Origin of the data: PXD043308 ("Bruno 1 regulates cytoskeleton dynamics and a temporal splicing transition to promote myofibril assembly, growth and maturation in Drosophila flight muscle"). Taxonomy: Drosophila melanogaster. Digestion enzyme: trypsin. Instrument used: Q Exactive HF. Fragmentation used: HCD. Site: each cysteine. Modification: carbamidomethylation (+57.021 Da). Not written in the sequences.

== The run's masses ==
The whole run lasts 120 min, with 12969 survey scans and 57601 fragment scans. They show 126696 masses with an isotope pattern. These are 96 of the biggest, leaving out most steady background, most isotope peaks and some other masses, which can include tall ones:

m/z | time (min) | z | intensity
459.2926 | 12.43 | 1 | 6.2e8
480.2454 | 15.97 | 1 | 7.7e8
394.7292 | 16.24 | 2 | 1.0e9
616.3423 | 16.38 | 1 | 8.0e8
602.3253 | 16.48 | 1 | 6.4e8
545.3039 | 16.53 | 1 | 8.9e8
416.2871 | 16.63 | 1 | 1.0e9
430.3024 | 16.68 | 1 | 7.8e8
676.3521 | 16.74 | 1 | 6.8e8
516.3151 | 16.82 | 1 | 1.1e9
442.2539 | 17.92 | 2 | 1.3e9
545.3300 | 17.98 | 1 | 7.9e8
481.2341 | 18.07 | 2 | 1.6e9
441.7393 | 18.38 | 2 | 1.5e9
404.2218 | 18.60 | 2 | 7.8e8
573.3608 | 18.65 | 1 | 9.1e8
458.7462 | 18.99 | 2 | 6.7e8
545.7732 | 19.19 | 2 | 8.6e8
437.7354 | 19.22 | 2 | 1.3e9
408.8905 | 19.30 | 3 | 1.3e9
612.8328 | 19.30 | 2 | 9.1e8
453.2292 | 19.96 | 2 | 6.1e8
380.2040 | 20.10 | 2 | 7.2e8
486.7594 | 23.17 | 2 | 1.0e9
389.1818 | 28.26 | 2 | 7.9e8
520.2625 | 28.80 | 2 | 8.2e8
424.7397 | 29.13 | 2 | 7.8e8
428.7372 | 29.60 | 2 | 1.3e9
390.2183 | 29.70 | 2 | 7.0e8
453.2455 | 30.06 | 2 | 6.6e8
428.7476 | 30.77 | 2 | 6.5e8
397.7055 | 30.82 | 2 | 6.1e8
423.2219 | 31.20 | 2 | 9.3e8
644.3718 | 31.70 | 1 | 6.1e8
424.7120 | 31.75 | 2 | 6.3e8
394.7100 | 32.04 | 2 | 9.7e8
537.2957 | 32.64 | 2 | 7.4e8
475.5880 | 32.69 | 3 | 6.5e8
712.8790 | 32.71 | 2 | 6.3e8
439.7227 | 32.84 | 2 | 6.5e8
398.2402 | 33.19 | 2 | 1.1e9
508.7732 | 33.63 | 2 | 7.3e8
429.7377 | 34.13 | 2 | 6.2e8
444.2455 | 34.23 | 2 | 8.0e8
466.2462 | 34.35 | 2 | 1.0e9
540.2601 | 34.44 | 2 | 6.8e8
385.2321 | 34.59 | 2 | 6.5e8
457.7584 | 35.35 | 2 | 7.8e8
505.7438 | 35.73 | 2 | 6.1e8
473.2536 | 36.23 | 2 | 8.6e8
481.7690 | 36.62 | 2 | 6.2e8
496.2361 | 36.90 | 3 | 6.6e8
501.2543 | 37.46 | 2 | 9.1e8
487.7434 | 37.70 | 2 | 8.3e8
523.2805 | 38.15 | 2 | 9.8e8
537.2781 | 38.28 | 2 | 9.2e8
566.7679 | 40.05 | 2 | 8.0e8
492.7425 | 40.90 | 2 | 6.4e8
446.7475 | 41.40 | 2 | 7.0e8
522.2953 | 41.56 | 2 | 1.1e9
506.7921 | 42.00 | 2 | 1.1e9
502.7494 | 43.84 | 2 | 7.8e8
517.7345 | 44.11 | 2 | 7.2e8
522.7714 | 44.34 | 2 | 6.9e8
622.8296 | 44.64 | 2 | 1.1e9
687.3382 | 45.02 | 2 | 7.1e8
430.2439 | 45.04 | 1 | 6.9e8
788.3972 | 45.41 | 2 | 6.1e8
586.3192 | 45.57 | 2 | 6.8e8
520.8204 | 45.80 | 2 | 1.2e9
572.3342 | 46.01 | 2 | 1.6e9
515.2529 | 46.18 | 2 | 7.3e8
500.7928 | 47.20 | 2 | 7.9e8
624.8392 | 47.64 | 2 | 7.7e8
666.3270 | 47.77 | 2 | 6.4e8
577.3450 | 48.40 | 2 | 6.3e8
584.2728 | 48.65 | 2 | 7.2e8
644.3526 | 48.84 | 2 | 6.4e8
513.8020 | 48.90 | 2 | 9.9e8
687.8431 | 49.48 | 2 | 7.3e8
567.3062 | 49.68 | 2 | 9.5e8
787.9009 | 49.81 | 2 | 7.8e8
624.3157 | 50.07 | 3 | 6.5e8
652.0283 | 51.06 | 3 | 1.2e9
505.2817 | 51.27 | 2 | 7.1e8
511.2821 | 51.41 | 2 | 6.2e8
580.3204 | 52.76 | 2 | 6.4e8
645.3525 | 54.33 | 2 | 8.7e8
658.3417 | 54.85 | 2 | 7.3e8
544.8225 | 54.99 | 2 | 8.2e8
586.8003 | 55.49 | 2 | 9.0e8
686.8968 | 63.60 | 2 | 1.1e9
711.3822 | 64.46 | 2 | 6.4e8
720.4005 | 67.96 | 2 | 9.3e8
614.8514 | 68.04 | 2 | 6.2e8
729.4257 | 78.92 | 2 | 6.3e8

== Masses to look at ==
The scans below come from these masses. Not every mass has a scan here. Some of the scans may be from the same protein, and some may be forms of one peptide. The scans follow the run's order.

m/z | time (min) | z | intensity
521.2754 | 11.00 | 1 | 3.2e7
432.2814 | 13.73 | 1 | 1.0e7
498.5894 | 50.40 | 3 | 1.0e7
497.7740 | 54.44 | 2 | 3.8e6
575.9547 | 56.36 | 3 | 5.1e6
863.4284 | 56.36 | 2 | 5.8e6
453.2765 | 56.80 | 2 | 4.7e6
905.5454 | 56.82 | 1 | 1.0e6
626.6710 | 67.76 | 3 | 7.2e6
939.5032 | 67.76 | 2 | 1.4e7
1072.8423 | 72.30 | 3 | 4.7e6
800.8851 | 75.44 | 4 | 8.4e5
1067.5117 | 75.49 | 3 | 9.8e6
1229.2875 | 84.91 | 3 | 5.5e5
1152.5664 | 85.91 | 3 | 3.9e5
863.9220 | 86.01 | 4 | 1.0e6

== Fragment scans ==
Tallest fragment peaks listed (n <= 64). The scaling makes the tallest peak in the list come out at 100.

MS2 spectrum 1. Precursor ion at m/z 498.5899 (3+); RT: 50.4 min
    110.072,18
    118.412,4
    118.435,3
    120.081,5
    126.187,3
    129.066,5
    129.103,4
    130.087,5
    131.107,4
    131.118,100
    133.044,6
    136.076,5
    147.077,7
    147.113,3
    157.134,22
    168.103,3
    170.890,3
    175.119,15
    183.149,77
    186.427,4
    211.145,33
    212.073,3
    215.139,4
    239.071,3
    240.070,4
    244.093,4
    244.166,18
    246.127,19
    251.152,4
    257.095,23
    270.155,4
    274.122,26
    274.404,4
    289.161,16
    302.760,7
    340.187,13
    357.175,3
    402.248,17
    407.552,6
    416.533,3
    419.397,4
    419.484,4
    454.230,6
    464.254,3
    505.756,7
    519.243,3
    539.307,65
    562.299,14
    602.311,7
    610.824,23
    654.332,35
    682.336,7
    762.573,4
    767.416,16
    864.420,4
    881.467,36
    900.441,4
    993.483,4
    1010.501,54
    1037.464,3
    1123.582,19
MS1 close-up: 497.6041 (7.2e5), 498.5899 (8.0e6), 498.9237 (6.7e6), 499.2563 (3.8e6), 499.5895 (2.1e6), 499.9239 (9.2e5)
Interpreted peaks: 175.119 -> y1 +R | 289.161 -> y2 +N | 402.248 -> y3 +I | 539.307 -> y4 +H | 270.155 -> y4 2+ | 654.332 -> y5 +D | 767.416 -> y6 +L | 881.467 -> y7 +N | 1010.501 -> y8 +E | 505.756 -> y8 2+ | 1123.582 -> y9 +L | 562.299 -> y9 2+ | 610.824 -> y10 2+ +P | 407.552 -> y10 3+ | 274.122 -> b2 +LC | 864.420 -> y7-NH3 | 993.483 -> y8-NH3 | 602.311 -> y10-NH3 2+ | 682.336 -> y11-NH3 2+ | 246.127 -> a2 | 183.149 -> int(PL-CO) | 211.145 -> int(PL) | 244.093 -> int(EN) | 251.152 -> int(HI) | 340.187 -> int(PLE) | 357.175 -> int(LEN) | 454.230 -> int(PLEN) | 110.072 -> immonium H | 133.044 -> immonium C(cam)
ID: LCPLENLDHINR (99%)

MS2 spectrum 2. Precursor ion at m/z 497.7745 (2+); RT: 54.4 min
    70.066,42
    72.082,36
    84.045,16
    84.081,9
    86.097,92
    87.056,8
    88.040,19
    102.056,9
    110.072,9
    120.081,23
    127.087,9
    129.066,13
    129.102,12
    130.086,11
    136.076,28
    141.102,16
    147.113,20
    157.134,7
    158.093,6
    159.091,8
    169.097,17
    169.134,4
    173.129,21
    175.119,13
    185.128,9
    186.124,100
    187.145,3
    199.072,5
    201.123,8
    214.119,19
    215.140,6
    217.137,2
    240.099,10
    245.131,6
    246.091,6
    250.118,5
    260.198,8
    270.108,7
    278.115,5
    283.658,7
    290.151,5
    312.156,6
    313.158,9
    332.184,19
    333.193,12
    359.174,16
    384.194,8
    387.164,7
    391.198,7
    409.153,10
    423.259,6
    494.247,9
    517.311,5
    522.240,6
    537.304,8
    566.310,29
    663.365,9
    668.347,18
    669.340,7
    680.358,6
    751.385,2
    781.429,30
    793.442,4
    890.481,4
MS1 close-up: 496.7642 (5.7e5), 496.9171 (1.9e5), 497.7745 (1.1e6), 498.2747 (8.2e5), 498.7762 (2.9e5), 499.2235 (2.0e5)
Interpreted peaks: 147.113 -> y1 +K | 260.198 -> y2 +L | 423.259 -> y3 +Y | 537.304 -> y4 +N | 668.347 -> y5 +M | 781.429 -> y6 +L | 214.119 -> b2 +NV | 129.102 -> y1-H2O | 130.086 -> y1-NH3 | 87.056 -> a1 | 186.124 -> a2 | 217.137 -> int(LM-CO) | 245.131 -> int(LM) | 246.091 -> int(MN) | 250.118 -> int(NY-CO) | 278.115 -> int(NY) | 359.174 -> int(LMN) | 391.198 -> int(NYL) | 409.153 -> int(MNY) | 522.240 -> int(LMNY) | 72.082 -> immonium V | 84.081 -> immonium K-NH3 | 86.097 -> immonium L/I | 136.076 -> immonium Y
ID: NVLMNYLK (99%)

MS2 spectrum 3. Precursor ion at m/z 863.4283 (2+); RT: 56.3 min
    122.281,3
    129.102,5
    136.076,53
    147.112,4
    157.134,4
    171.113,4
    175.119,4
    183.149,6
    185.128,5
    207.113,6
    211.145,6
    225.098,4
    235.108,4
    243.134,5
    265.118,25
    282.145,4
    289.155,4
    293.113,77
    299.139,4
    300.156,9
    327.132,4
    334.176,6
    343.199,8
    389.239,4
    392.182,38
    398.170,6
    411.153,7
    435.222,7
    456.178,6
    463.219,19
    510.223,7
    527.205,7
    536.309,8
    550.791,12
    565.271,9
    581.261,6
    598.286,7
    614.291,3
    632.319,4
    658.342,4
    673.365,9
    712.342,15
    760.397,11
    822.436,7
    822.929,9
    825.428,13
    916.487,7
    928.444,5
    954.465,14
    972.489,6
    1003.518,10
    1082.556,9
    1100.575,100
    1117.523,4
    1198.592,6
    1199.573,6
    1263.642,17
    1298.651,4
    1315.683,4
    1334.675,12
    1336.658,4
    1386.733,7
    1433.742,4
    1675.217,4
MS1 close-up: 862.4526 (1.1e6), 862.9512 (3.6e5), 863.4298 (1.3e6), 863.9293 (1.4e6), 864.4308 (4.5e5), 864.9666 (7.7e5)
Interpreted peaks: 147.112 -> y1 +K | 389.239 -> y3 +LE | 536.309 -> y4 +F | 673.365 -> y5 +H | 760.397 -> y6 +S | 916.487 -> y8 +GV | 1003.518 -> y9 +S | 1100.575 -> y10 +P | 550.791 -> y10 2+ | 1263.642 -> y11 +Y | 632.319 -> y11 2+ | 1334.675 -> y12 +A | 1433.742 -> y13 +V | 293.113 -> b2 +YE | 392.182 -> b3 +V | 463.219 -> b4 +A | 129.102 -> y1-H2O | 1082.556 -> y10-H2O | 265.118 -> a2 | 435.222 -> a4 | 171.113 -> int(VA) | 207.113 -> int(AY-CO) | 225.098 -> int(SH) | 235.108 -> int(AY) | 243.134 -> int(LE) | 282.145 -> int(EVA-H2O) | 300.156 -> int(EVA) | 334.176 -> int(VAY) | 565.271 -> int(PSGVSH) | 136.076 -> immonium Y
ID: YEVAYPSGVSHFLEK (99%)

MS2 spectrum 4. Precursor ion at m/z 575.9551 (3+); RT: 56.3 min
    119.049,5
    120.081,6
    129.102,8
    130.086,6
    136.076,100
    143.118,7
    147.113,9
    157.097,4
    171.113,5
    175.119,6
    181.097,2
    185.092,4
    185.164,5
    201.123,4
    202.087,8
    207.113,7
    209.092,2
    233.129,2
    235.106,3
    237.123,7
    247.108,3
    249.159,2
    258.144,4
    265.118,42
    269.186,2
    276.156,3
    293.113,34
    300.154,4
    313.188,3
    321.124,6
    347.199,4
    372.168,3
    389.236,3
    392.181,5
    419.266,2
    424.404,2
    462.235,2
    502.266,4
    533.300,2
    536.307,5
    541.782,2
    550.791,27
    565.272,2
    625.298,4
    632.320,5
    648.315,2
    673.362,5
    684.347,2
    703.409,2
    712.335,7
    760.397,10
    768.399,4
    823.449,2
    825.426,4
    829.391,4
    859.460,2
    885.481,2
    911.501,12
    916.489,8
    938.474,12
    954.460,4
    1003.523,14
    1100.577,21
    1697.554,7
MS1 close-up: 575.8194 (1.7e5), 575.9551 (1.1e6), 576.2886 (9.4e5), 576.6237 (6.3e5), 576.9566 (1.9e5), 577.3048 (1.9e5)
Same neutral mass as scan 3, in a different charge state and at about the same time. Recurring here: that scan's y4, y5, y6, y8, y9, y10, y10 2+ and y11 2+.
Interpreted peaks: 147.113 -> y1 +K | 276.156 -> y2 +E | 389.236 -> y3 +L | 536.307 -> y4 +F | 673.362 -> y5 +H | 760.397 -> y6 +S | 859.460 -> y7 +V | 916.489 -> y8 +G | 1003.523 -> y9 +S | 502.266 -> y9 2+ | 1100.577 -> y10 +P | 550.791 -> y10 2+ | 632.320 -> y11 2+ +Y | 293.113 -> b2 +YE | 392.181 -> b3 +V | 129.102 -> y1-H2O | 130.086 -> y1-NH3 | 258.144 -> y2-H2O | 541.782 -> y10-H2O 2+ | 265.118 -> a2 | 143.118 -> int(VA-CO) | 157.097 -> int(GV) | 171.113 -> int(VA) | 185.092 -> int(PS) | 207.113 -> int(AY-CO) | 235.106 -> int(AY) | 300.154 -> int(EVA) | 372.168 -> int(SHF) | 565.272 -> int(PSGVSH) | 120.081 -> immonium F | 136.076 -> immonium Y
ID: YEVAYPSGVSHFLEK (99%)

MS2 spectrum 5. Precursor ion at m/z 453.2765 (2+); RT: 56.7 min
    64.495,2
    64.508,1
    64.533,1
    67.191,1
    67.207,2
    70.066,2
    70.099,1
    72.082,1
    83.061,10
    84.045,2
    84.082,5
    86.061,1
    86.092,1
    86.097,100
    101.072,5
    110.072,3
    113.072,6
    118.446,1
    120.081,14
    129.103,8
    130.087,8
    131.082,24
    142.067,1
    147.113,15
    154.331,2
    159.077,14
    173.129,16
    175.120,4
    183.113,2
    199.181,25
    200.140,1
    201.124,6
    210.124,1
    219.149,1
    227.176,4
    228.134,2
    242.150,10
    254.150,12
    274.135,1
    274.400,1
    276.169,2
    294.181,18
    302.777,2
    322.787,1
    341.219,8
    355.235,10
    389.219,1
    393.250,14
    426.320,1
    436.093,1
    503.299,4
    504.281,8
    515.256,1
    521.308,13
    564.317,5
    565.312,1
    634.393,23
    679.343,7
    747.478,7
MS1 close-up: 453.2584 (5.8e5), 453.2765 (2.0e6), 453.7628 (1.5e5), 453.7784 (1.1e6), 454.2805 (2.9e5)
Interpreted peaks: 147.113 -> y1 +K | 294.181 -> y2 +F | 393.250 -> y3 +V | 521.308 -> y4 +Q | 634.393 -> y5 +L | 747.478 -> y6 +L | 159.077 -> b2 +AS | 129.103 -> y1-H2O | 130.087 -> y1-NH3 | 276.169 -> y2-H2O | 503.299 -> y4-H2O | 504.281 -> y4-NH3 | 254.150 -> b3-H2O | 131.082 -> a2 | 173.129 -> int(SL-CO) | 183.113 -> int(SL-H2O) | 199.181 -> int(LL-CO) | 200.140 -> int(QV-CO) | 201.124 -> int(SL) | 227.176 -> int(LL) | 228.134 -> int(QV) | 242.150 -> int(LQ) | 341.219 -> int(LQV) | 355.235 -> int(LLQ) | 72.082 -> immonium V | 84.045 -> immonium Q-NH3 | 84.082 -> immonium K-NH3 | 86.097 -> immonium L/I | 101.072 -> immonium Q | 120.081 -> immonium F
ID: ASLLQVFK (99%)

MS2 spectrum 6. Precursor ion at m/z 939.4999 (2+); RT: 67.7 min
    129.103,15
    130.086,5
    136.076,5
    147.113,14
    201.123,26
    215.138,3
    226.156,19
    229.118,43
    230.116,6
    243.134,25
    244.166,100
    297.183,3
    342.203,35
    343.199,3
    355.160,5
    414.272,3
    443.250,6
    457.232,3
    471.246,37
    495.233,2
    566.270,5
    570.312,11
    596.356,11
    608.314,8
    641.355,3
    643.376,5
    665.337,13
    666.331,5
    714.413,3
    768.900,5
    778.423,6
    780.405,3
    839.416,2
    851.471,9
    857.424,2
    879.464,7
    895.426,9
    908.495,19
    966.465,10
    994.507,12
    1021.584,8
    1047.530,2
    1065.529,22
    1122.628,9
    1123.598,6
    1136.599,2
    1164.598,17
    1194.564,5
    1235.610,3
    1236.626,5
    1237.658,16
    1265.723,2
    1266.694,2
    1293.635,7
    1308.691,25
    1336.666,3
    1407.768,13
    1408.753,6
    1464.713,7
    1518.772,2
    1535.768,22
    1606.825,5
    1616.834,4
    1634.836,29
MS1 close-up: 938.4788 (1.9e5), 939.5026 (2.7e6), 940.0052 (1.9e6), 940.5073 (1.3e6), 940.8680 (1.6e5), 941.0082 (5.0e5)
Interpreted peaks: 147.113 -> y1 +K | 244.166 -> y2 +P | 414.272 -> y4 +AV | 643.376 -> y6 +TQ | 714.413 -> y7 +A | 851.471 -> y8 +H | 908.495 -> y9 +G | 1021.584 -> y10 +L | 1122.628 -> y11 +T | 1237.658 -> y12 +D | 1308.691 -> y13 +A | 1407.768 -> y14 +V | 768.900 -> y15 2+ +E | 229.118 -> b2 +DL | 342.203 -> b3 +L | 471.246 -> b4 +E | 570.312 -> b5 +V | 641.355 -> b6 +A | 857.424 -> b8 +DT | 1164.598 -> b11 +LGH | 1336.666 -> b13 +AT | 1535.768 -> b15 +QA | 1634.836 -> b16 +V | 129.103 -> y1-H2O | 130.086 -> y1-NH3 | 226.156 -> y2-H2O | 839.416 -> b8-H2O | 1616.834 -> b16-H2O | 201.123 -> a2 | 443.250 -> a4 | 1136.599 -> a11 | 215.138 -> int(TL) | 230.116 -> int(TQ) | 243.134 -> int(LE)
ID: DLLEVADTLGHATQAVPK (99%)

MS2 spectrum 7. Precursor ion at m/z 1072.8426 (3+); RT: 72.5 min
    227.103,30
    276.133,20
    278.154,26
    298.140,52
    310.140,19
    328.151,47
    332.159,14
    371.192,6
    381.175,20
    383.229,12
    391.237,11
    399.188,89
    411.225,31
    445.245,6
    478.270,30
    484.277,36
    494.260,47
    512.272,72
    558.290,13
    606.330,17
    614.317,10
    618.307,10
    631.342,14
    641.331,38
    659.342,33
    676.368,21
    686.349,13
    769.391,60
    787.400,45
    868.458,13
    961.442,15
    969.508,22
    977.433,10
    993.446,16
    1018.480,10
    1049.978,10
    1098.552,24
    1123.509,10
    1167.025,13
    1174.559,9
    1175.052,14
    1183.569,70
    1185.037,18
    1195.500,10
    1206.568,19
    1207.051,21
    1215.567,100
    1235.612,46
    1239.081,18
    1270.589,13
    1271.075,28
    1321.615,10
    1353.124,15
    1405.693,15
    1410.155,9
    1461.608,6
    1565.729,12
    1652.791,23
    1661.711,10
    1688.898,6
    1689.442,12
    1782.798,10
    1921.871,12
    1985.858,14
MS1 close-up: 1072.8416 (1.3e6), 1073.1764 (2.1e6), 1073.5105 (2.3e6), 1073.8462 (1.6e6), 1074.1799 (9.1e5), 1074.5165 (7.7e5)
Interpreted peaks: 278.154 -> y2 +MK | 391.237 -> y3 +I | 478.270 -> y4 +S | 606.330 -> y5 +Q | 769.391 -> y6 +Y | 868.458 -> y7 +V | 969.508 -> y8 +T | 1098.552 -> y9 +E | 1235.612 -> y10 +H | 618.307 -> y10 2+ | 1565.729 -> y13 +CGI | 1652.791 -> y14 +S | 1985.858 -> y17 +GM[Oxidation]E | 993.446 -> y17 2+ | 1049.978 -> y18 2+ +L | 1123.509 -> y19 2+ +F | 1167.025 -> y20 2+ +S | 1215.567 -> y21 2+ +P | 1353.124 -> y23 2+ +FQ | 328.151 -> b3 +TPE | 399.188 -> b4 +A | 512.272 -> b5 +L | 659.342 -> b6 +F | 787.400 -> b7 +Q | 1921.871 -> y17-CH4SO | 961.442 -> y17-CH4SO 2+ | 1183.569 -> y21-CH4SO 2+ | 1206.568 -> y21-H2O 2+ | 1207.051 -> y21-NH3 2+ | 1270.589 -> y22-H2O 2+ | 1271.075 -> y22-NH3 2+ | 310.140 -> b3-H2O | 381.175 -> b4-H2O | 494.260 -> b5-H2O | 641.331 -> b6-H2O | 371.192 -> a4 | 484.277 -> a5 | 631.342 -> a6 | 227.103 -> int(PE) | 276.133 -> int(FQ) | 298.140 -> int(PEA) | 332.159 -> int(PSF) | 411.225 -> int(PEAL) | 445.245 -> int(PSFL) | 558.290 -> int(PEALF) | 686.349 -> int(PEALFQ)
ID: TPEALFQPSFLGM[Oxidation]ESCGIHETVYQSIMK (99%)

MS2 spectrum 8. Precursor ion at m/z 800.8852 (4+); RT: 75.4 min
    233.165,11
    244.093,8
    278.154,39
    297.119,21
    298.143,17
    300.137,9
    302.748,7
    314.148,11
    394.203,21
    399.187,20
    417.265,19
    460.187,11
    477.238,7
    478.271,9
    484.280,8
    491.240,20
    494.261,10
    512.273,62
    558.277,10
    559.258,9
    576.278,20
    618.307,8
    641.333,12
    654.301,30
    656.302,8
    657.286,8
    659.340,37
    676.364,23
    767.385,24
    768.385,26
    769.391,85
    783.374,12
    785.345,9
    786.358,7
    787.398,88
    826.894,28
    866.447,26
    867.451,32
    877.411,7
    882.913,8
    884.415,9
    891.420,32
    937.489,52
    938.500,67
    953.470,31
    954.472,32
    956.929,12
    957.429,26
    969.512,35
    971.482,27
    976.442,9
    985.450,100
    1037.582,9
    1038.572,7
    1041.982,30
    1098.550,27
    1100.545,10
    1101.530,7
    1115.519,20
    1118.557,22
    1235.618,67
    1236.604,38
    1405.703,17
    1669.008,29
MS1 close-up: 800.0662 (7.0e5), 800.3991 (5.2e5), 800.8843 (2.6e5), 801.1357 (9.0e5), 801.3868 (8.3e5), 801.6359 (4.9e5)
Against scan 7, this peptide measures about 15.99 Da lighter. Shared peaks include that scan's b7, y2, y4, y6, y8, y9, y10 and y10 2+. Shifted by that mass, divided by the ion's charge: that scan's y17 2+ to 985.450, y18 2+ to 1041.982, y19 2+ to 1115.519.
Interpreted peaks: 278.154 -> y2 +MK | 478.271 -> y4 +SI | 769.391 -> y6 +YQ | 969.512 -> y8 +TV | 1098.550 -> y9 +E | 1235.618 -> y10 +H | 618.307 -> y10 2+ | 1405.703 -> y12 +GI | 783.374 -> y13 2+ +C | 826.894 -> y14 2+ +S | 891.420 -> y15 2+ +E | 956.929 -> y16 2+ +M | 985.450 -> y17 2+ +G | 657.286 -> y17 3+ | 1041.982 -> y18 2+ +L | 1115.519 -> y19 2+ +F | 399.187 -> b4 | 512.273 -> b5 +L | 659.340 -> b6 +F | 787.398 -> b7 +Q | 971.482 -> b9 +PS | 1118.557 -> b10 +F | 882.913 -> y15-NH3 2+ | 976.442 -> y17-H2O 2+ | 494.261 -> b5-H2O | 641.333 -> b6-H2O | 866.447 -> b8-H2O | 953.470 -> b9-H2O | 954.472 -> b9-NH3 | 1100.545 -> b10-H2O | 1101.530 -> b10-NH3 | 484.280 -> a5 | 957.429 -> y16 2+ isotope
ID: TPEALFQPSFLGMESCGIHETVYQSIMK (95%)
Probably mixed in: QGQYVPMAIEDQVAVIYCGVR/3 at m/z 799.40, with 314.148 -> b3 | 491.240 -> y4 | 576.278 -> b5 | 654.301 -> y5 | 767.385 -> y6 | 937.489 -> y8

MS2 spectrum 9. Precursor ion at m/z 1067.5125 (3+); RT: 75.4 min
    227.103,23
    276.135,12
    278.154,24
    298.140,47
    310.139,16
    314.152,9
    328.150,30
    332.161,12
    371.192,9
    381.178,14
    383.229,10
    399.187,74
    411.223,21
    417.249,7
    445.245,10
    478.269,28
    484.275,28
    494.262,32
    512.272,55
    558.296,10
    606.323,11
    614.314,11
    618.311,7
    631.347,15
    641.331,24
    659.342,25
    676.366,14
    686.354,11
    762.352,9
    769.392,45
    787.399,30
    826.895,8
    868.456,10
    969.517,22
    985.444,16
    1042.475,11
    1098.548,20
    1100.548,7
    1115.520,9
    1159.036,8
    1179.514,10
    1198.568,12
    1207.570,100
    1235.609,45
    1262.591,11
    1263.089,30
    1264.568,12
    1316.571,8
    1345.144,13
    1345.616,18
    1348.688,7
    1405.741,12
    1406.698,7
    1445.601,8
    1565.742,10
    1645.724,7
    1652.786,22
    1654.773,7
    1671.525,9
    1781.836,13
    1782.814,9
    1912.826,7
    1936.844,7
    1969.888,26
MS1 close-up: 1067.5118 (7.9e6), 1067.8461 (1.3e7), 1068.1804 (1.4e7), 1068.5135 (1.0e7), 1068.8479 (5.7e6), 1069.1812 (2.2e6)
The same neutral mass as scan 8, in a different charge state and at about the same time. Shared peaks include scan 8's y6, y8, y9, y10, y10 2+, y14 2+, y17 2+ and y19 2+.
Interpreted peaks: 278.154 -> y2 +MK | 478.269 -> y4 +SI | 606.323 -> y5 +Q | 769.392 -> y6 +Y | 868.456 -> y7 +V | 969.517 -> y8 +T | 1098.548 -> y9 +E | 1235.609 -> y10 +H | 618.311 -> y10 2+ | 1348.688 -> y11 +I | 1565.742 -> y13 +CG | 1652.786 -> y14 +S | 826.895 -> y14 2+ | 1781.836 -> y15 +E | 1969.888 -> y17 +GM | 985.444 -> y17 2+ | 1115.520 -> y19 2+ +FL | 1159.036 -> y20 2+ +S | 1207.570 -> y21 2+ +P | 1345.144 -> y23 2+ +FQ | 328.150 -> b3 +TPE | 399.187 -> b4 +A | 512.272 -> b5 +L | 659.342 -> b6 +F | 787.399 -> b7 +Q | 1198.568 -> y21-H2O 2+ | 1262.591 -> y22-H2O 2+ | 1263.089 -> y22-NH3 2+ | 310.139 -> b3-H2O | 381.178 -> b4-H2O | 494.262 -> b5-H2O | 641.331 -> b6-H2O | 1100.548 -> b10-H2O | 371.192 -> a4 | 484.275 -> a5 | 631.347 -> a6 | 227.103 -> int(PE) | 276.135 -> int(FQ) | 298.140 -> int(PEA) | 314.152 -> int(PSF-H2O) | 332.161 -> int(PSF) | 411.223 -> int(PEAL) | 445.245 -> int(PSFL) | 558.296 -> int(PEALF) | 686.354 -> int(PEALFQ)
ID: TPEALFQPSFLGMESCGIHETVYQSIMK (99%)

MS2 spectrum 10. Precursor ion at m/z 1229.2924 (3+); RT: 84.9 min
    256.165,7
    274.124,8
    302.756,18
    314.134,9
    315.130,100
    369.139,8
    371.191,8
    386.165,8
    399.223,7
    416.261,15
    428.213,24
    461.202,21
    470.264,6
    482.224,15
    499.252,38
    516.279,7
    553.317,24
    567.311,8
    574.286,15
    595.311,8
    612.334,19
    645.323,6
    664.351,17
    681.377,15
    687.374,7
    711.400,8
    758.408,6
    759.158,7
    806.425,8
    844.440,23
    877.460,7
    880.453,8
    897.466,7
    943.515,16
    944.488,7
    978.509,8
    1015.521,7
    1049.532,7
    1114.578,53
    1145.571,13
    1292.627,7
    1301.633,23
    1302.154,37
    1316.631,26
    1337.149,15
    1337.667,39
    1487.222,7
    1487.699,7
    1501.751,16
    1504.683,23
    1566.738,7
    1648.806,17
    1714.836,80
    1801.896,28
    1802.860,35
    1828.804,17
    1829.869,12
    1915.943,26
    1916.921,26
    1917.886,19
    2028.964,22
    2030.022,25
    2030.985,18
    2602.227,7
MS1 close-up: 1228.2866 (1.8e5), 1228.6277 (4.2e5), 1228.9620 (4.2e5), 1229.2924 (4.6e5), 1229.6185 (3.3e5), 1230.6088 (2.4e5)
Interpreted peaks: 416.261 -> y3 +LQR | 553.317 -> y4 +H | 681.377 -> y5 +Q | 844.440 -> y6 +Y | 943.515 -> y7 +V | 1114.578 -> y9 +GN | 1316.631 -> y11 +SD | 1504.683 -> y13 +GM | 1714.836 -> y15 +PL | 1801.896 -> y16 +S | 1915.943 -> y17 +N | 2028.964 -> y18 +L | 2602.227 -> y23 | 1301.633 -> y23 2+ | 1337.149 -> y24 2+ +A | 315.130 -> b3 +NEA | 428.213 -> b4 +I | 499.252 -> b5 +A | 612.334 -> b6 +L | 711.400 -> b7 +V | 897.466 -> b9 +DA | 664.351 -> y5-NH3 | 1487.699 -> y13-NH3 | 1292.627 -> y23-H2O 2+ | 482.224 -> b5-NH3 | 595.311 -> b6-NH3 | 880.453 -> b9-NH3 | 256.165 -> int(AIA) | 314.134 -> int(PTD) | 371.191 -> int(DAIA) | 386.165 -> int(DGNV) | 399.223 -> int(ALVD) | 461.202 -> int(PTDF) | 574.286 -> int(PTDFI) | 687.374 -> int(PTDFIL)
ID: NEAIALVDAIAPTDFILNSPLGMSDGNVYQHLQR with an M+3 precursor (95%); NEAIALVDAIAPTDFILN[Deamidated]SPLGMSDGNVYQHLQR with an M+2 precursor (5%)
The extra dalton could be deamidation or an isotope peak.

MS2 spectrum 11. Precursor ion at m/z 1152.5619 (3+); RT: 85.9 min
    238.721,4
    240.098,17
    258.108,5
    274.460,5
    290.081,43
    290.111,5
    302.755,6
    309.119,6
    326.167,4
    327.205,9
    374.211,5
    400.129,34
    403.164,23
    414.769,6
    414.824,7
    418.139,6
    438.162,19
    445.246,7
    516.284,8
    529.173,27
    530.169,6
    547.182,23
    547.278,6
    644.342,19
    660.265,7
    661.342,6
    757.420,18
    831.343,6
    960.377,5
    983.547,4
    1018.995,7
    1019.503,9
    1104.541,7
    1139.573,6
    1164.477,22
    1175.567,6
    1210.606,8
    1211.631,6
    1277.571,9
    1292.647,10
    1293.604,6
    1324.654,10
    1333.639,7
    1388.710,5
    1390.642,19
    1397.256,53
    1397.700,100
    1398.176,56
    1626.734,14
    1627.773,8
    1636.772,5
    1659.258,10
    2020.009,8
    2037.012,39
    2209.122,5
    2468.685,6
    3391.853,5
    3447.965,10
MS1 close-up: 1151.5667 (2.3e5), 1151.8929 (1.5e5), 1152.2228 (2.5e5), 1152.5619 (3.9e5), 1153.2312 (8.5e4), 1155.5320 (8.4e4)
Interpreted peaks: 831.343 -> y7 | 960.377 -> y8 +E | 1164.477 -> y10 +GF | 1277.571 -> y11 +L | 1390.642 -> y12 +I | 1018.995 -> y18 2+ | 1139.573 -> y21 2+ +AGL | 1210.606 -> y23 2+ +AA | 258.108 -> b2 +EQ | 418.139 -> b3 +C | 547.182 -> b4 +E | 660.265 -> b5 +I | 1388.710 -> y26-NH3 2+ | 240.098 -> b2-H2O | 400.129 -> b3-H2O | 529.173 -> b4-H2O | 374.211 -> int(PIY) | 403.164 -> int(CEI) | 445.246 -> int(PIYA) | 516.284 -> int(PIYAA) | 1019.503 -> y18 2+ isotope
ID: EQCEIPIYAAAGLPELAHVILGFEGCSHQDK with an M+3 precursor (90%)

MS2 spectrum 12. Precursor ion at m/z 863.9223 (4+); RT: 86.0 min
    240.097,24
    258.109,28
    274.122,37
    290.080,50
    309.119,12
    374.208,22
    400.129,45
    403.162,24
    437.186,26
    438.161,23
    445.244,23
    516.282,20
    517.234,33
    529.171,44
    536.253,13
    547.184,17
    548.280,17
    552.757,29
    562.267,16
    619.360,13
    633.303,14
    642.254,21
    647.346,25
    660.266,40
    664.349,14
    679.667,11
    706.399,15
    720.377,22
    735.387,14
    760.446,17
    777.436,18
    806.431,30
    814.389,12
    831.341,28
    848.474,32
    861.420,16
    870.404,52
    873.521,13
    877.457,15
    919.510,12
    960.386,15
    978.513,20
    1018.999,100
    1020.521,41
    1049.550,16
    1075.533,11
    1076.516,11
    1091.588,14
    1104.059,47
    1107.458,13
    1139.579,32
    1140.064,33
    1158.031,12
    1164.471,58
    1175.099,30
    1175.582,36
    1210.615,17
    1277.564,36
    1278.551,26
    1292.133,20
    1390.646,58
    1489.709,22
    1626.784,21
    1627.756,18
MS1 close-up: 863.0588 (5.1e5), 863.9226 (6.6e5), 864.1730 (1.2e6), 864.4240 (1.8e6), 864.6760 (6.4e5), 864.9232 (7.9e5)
Interpreted peaks: 831.341 -> y7 | 960.386 -> y8 +E | 1107.458 -> y9 +F | 1164.471 -> y10 +G | 1277.564 -> y11 +L | 1390.646 -> y12 +I | 1489.709 -> y13 +V | 1626.784 -> y14 +H | 1018.999 -> y18 2+ | 679.667 -> y18 3+ | 1075.533 -> y19 2+ +L | 1104.059 -> y20 2+ +G | 1139.579 -> y21 2+ +A | 1175.099 -> y22 2+ +A | 1210.615 -> y23 2+ +A | 1292.133 -> y24 2+ +Y | 258.109 -> b2 +EQ | 547.184 -> b4 +CE | 660.266 -> b5 +I | 870.404 -> b7 +PI | 240.097 -> b2-H2O | 400.129 -> b3-H2O | 529.171 -> b4-H2O | 642.254 -> b5-H2O | 290.080 -> int(CE) | 374.208 -> int(PIY) | 403.162 -> int(CEI) | 445.244 -> int(PIYA) | 516.282 -> int(PIYAA) | 548.280 -> int(PELAH)
ID: EQCEIPIYAAAGLPELAHVILGFEGCSHQDK (99%)

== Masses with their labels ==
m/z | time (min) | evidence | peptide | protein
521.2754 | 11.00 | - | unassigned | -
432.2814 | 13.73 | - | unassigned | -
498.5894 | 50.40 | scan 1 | LCPLENLDHINR | Mppa
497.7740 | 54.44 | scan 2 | NVLMNYLK | Mppa
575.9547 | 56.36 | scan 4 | YEVAYPSGVSHFLEK | Mppa
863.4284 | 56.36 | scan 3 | YEVAYPSGVSHFLEK | Mppa
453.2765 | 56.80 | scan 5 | ASLLQVFK | Roe1
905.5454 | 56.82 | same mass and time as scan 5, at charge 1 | ASLLQVFK | Roe1
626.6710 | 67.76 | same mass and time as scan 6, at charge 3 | DLLEVADTLGHATQAVPK | Roe1
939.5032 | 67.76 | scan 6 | DLLEVADTLGHATQAVPK | Roe1
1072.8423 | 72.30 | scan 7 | TPEALFQPSFLGM[Oxidation]ESCGIHETVYQSIMK | Act79B
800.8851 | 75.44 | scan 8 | TPEALFQPSFLGMESCGIHETVYQSIMK | Act79B
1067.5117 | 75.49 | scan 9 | TPEALFQPSFLGMESCGIHETVYQSIMK | Act79B
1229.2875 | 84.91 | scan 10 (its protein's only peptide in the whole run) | NEAIALVDAIAPTDFILNSPLGMSDGNVYQHLQR with an M+3 precursor | Acox3 (rests on one peptide)
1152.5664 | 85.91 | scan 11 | EQCEIPIYAAAGLPELAHVILGFEGCSHQDK with an M+3 precursor | Mppa
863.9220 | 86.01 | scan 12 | EQCEIPIYAAAGLPELAHVILGFEGCSHQDK | Mppa

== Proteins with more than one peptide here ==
- Scans 1, 2, 3, 4, 11 and 12: 4 peptides of Mitochondrial-processing peptidase subunit alpha (Mppa, Q7K3W2). These scans cover residues 127-141, 251-270 and 332-362 of its 556 residues.
- Scans 5 and 6: 2 peptides of GrpE protein homolog, mitochondrial (Roe1, P48604). These scans cover residues 108-125 and 146-153 of its 213 residues.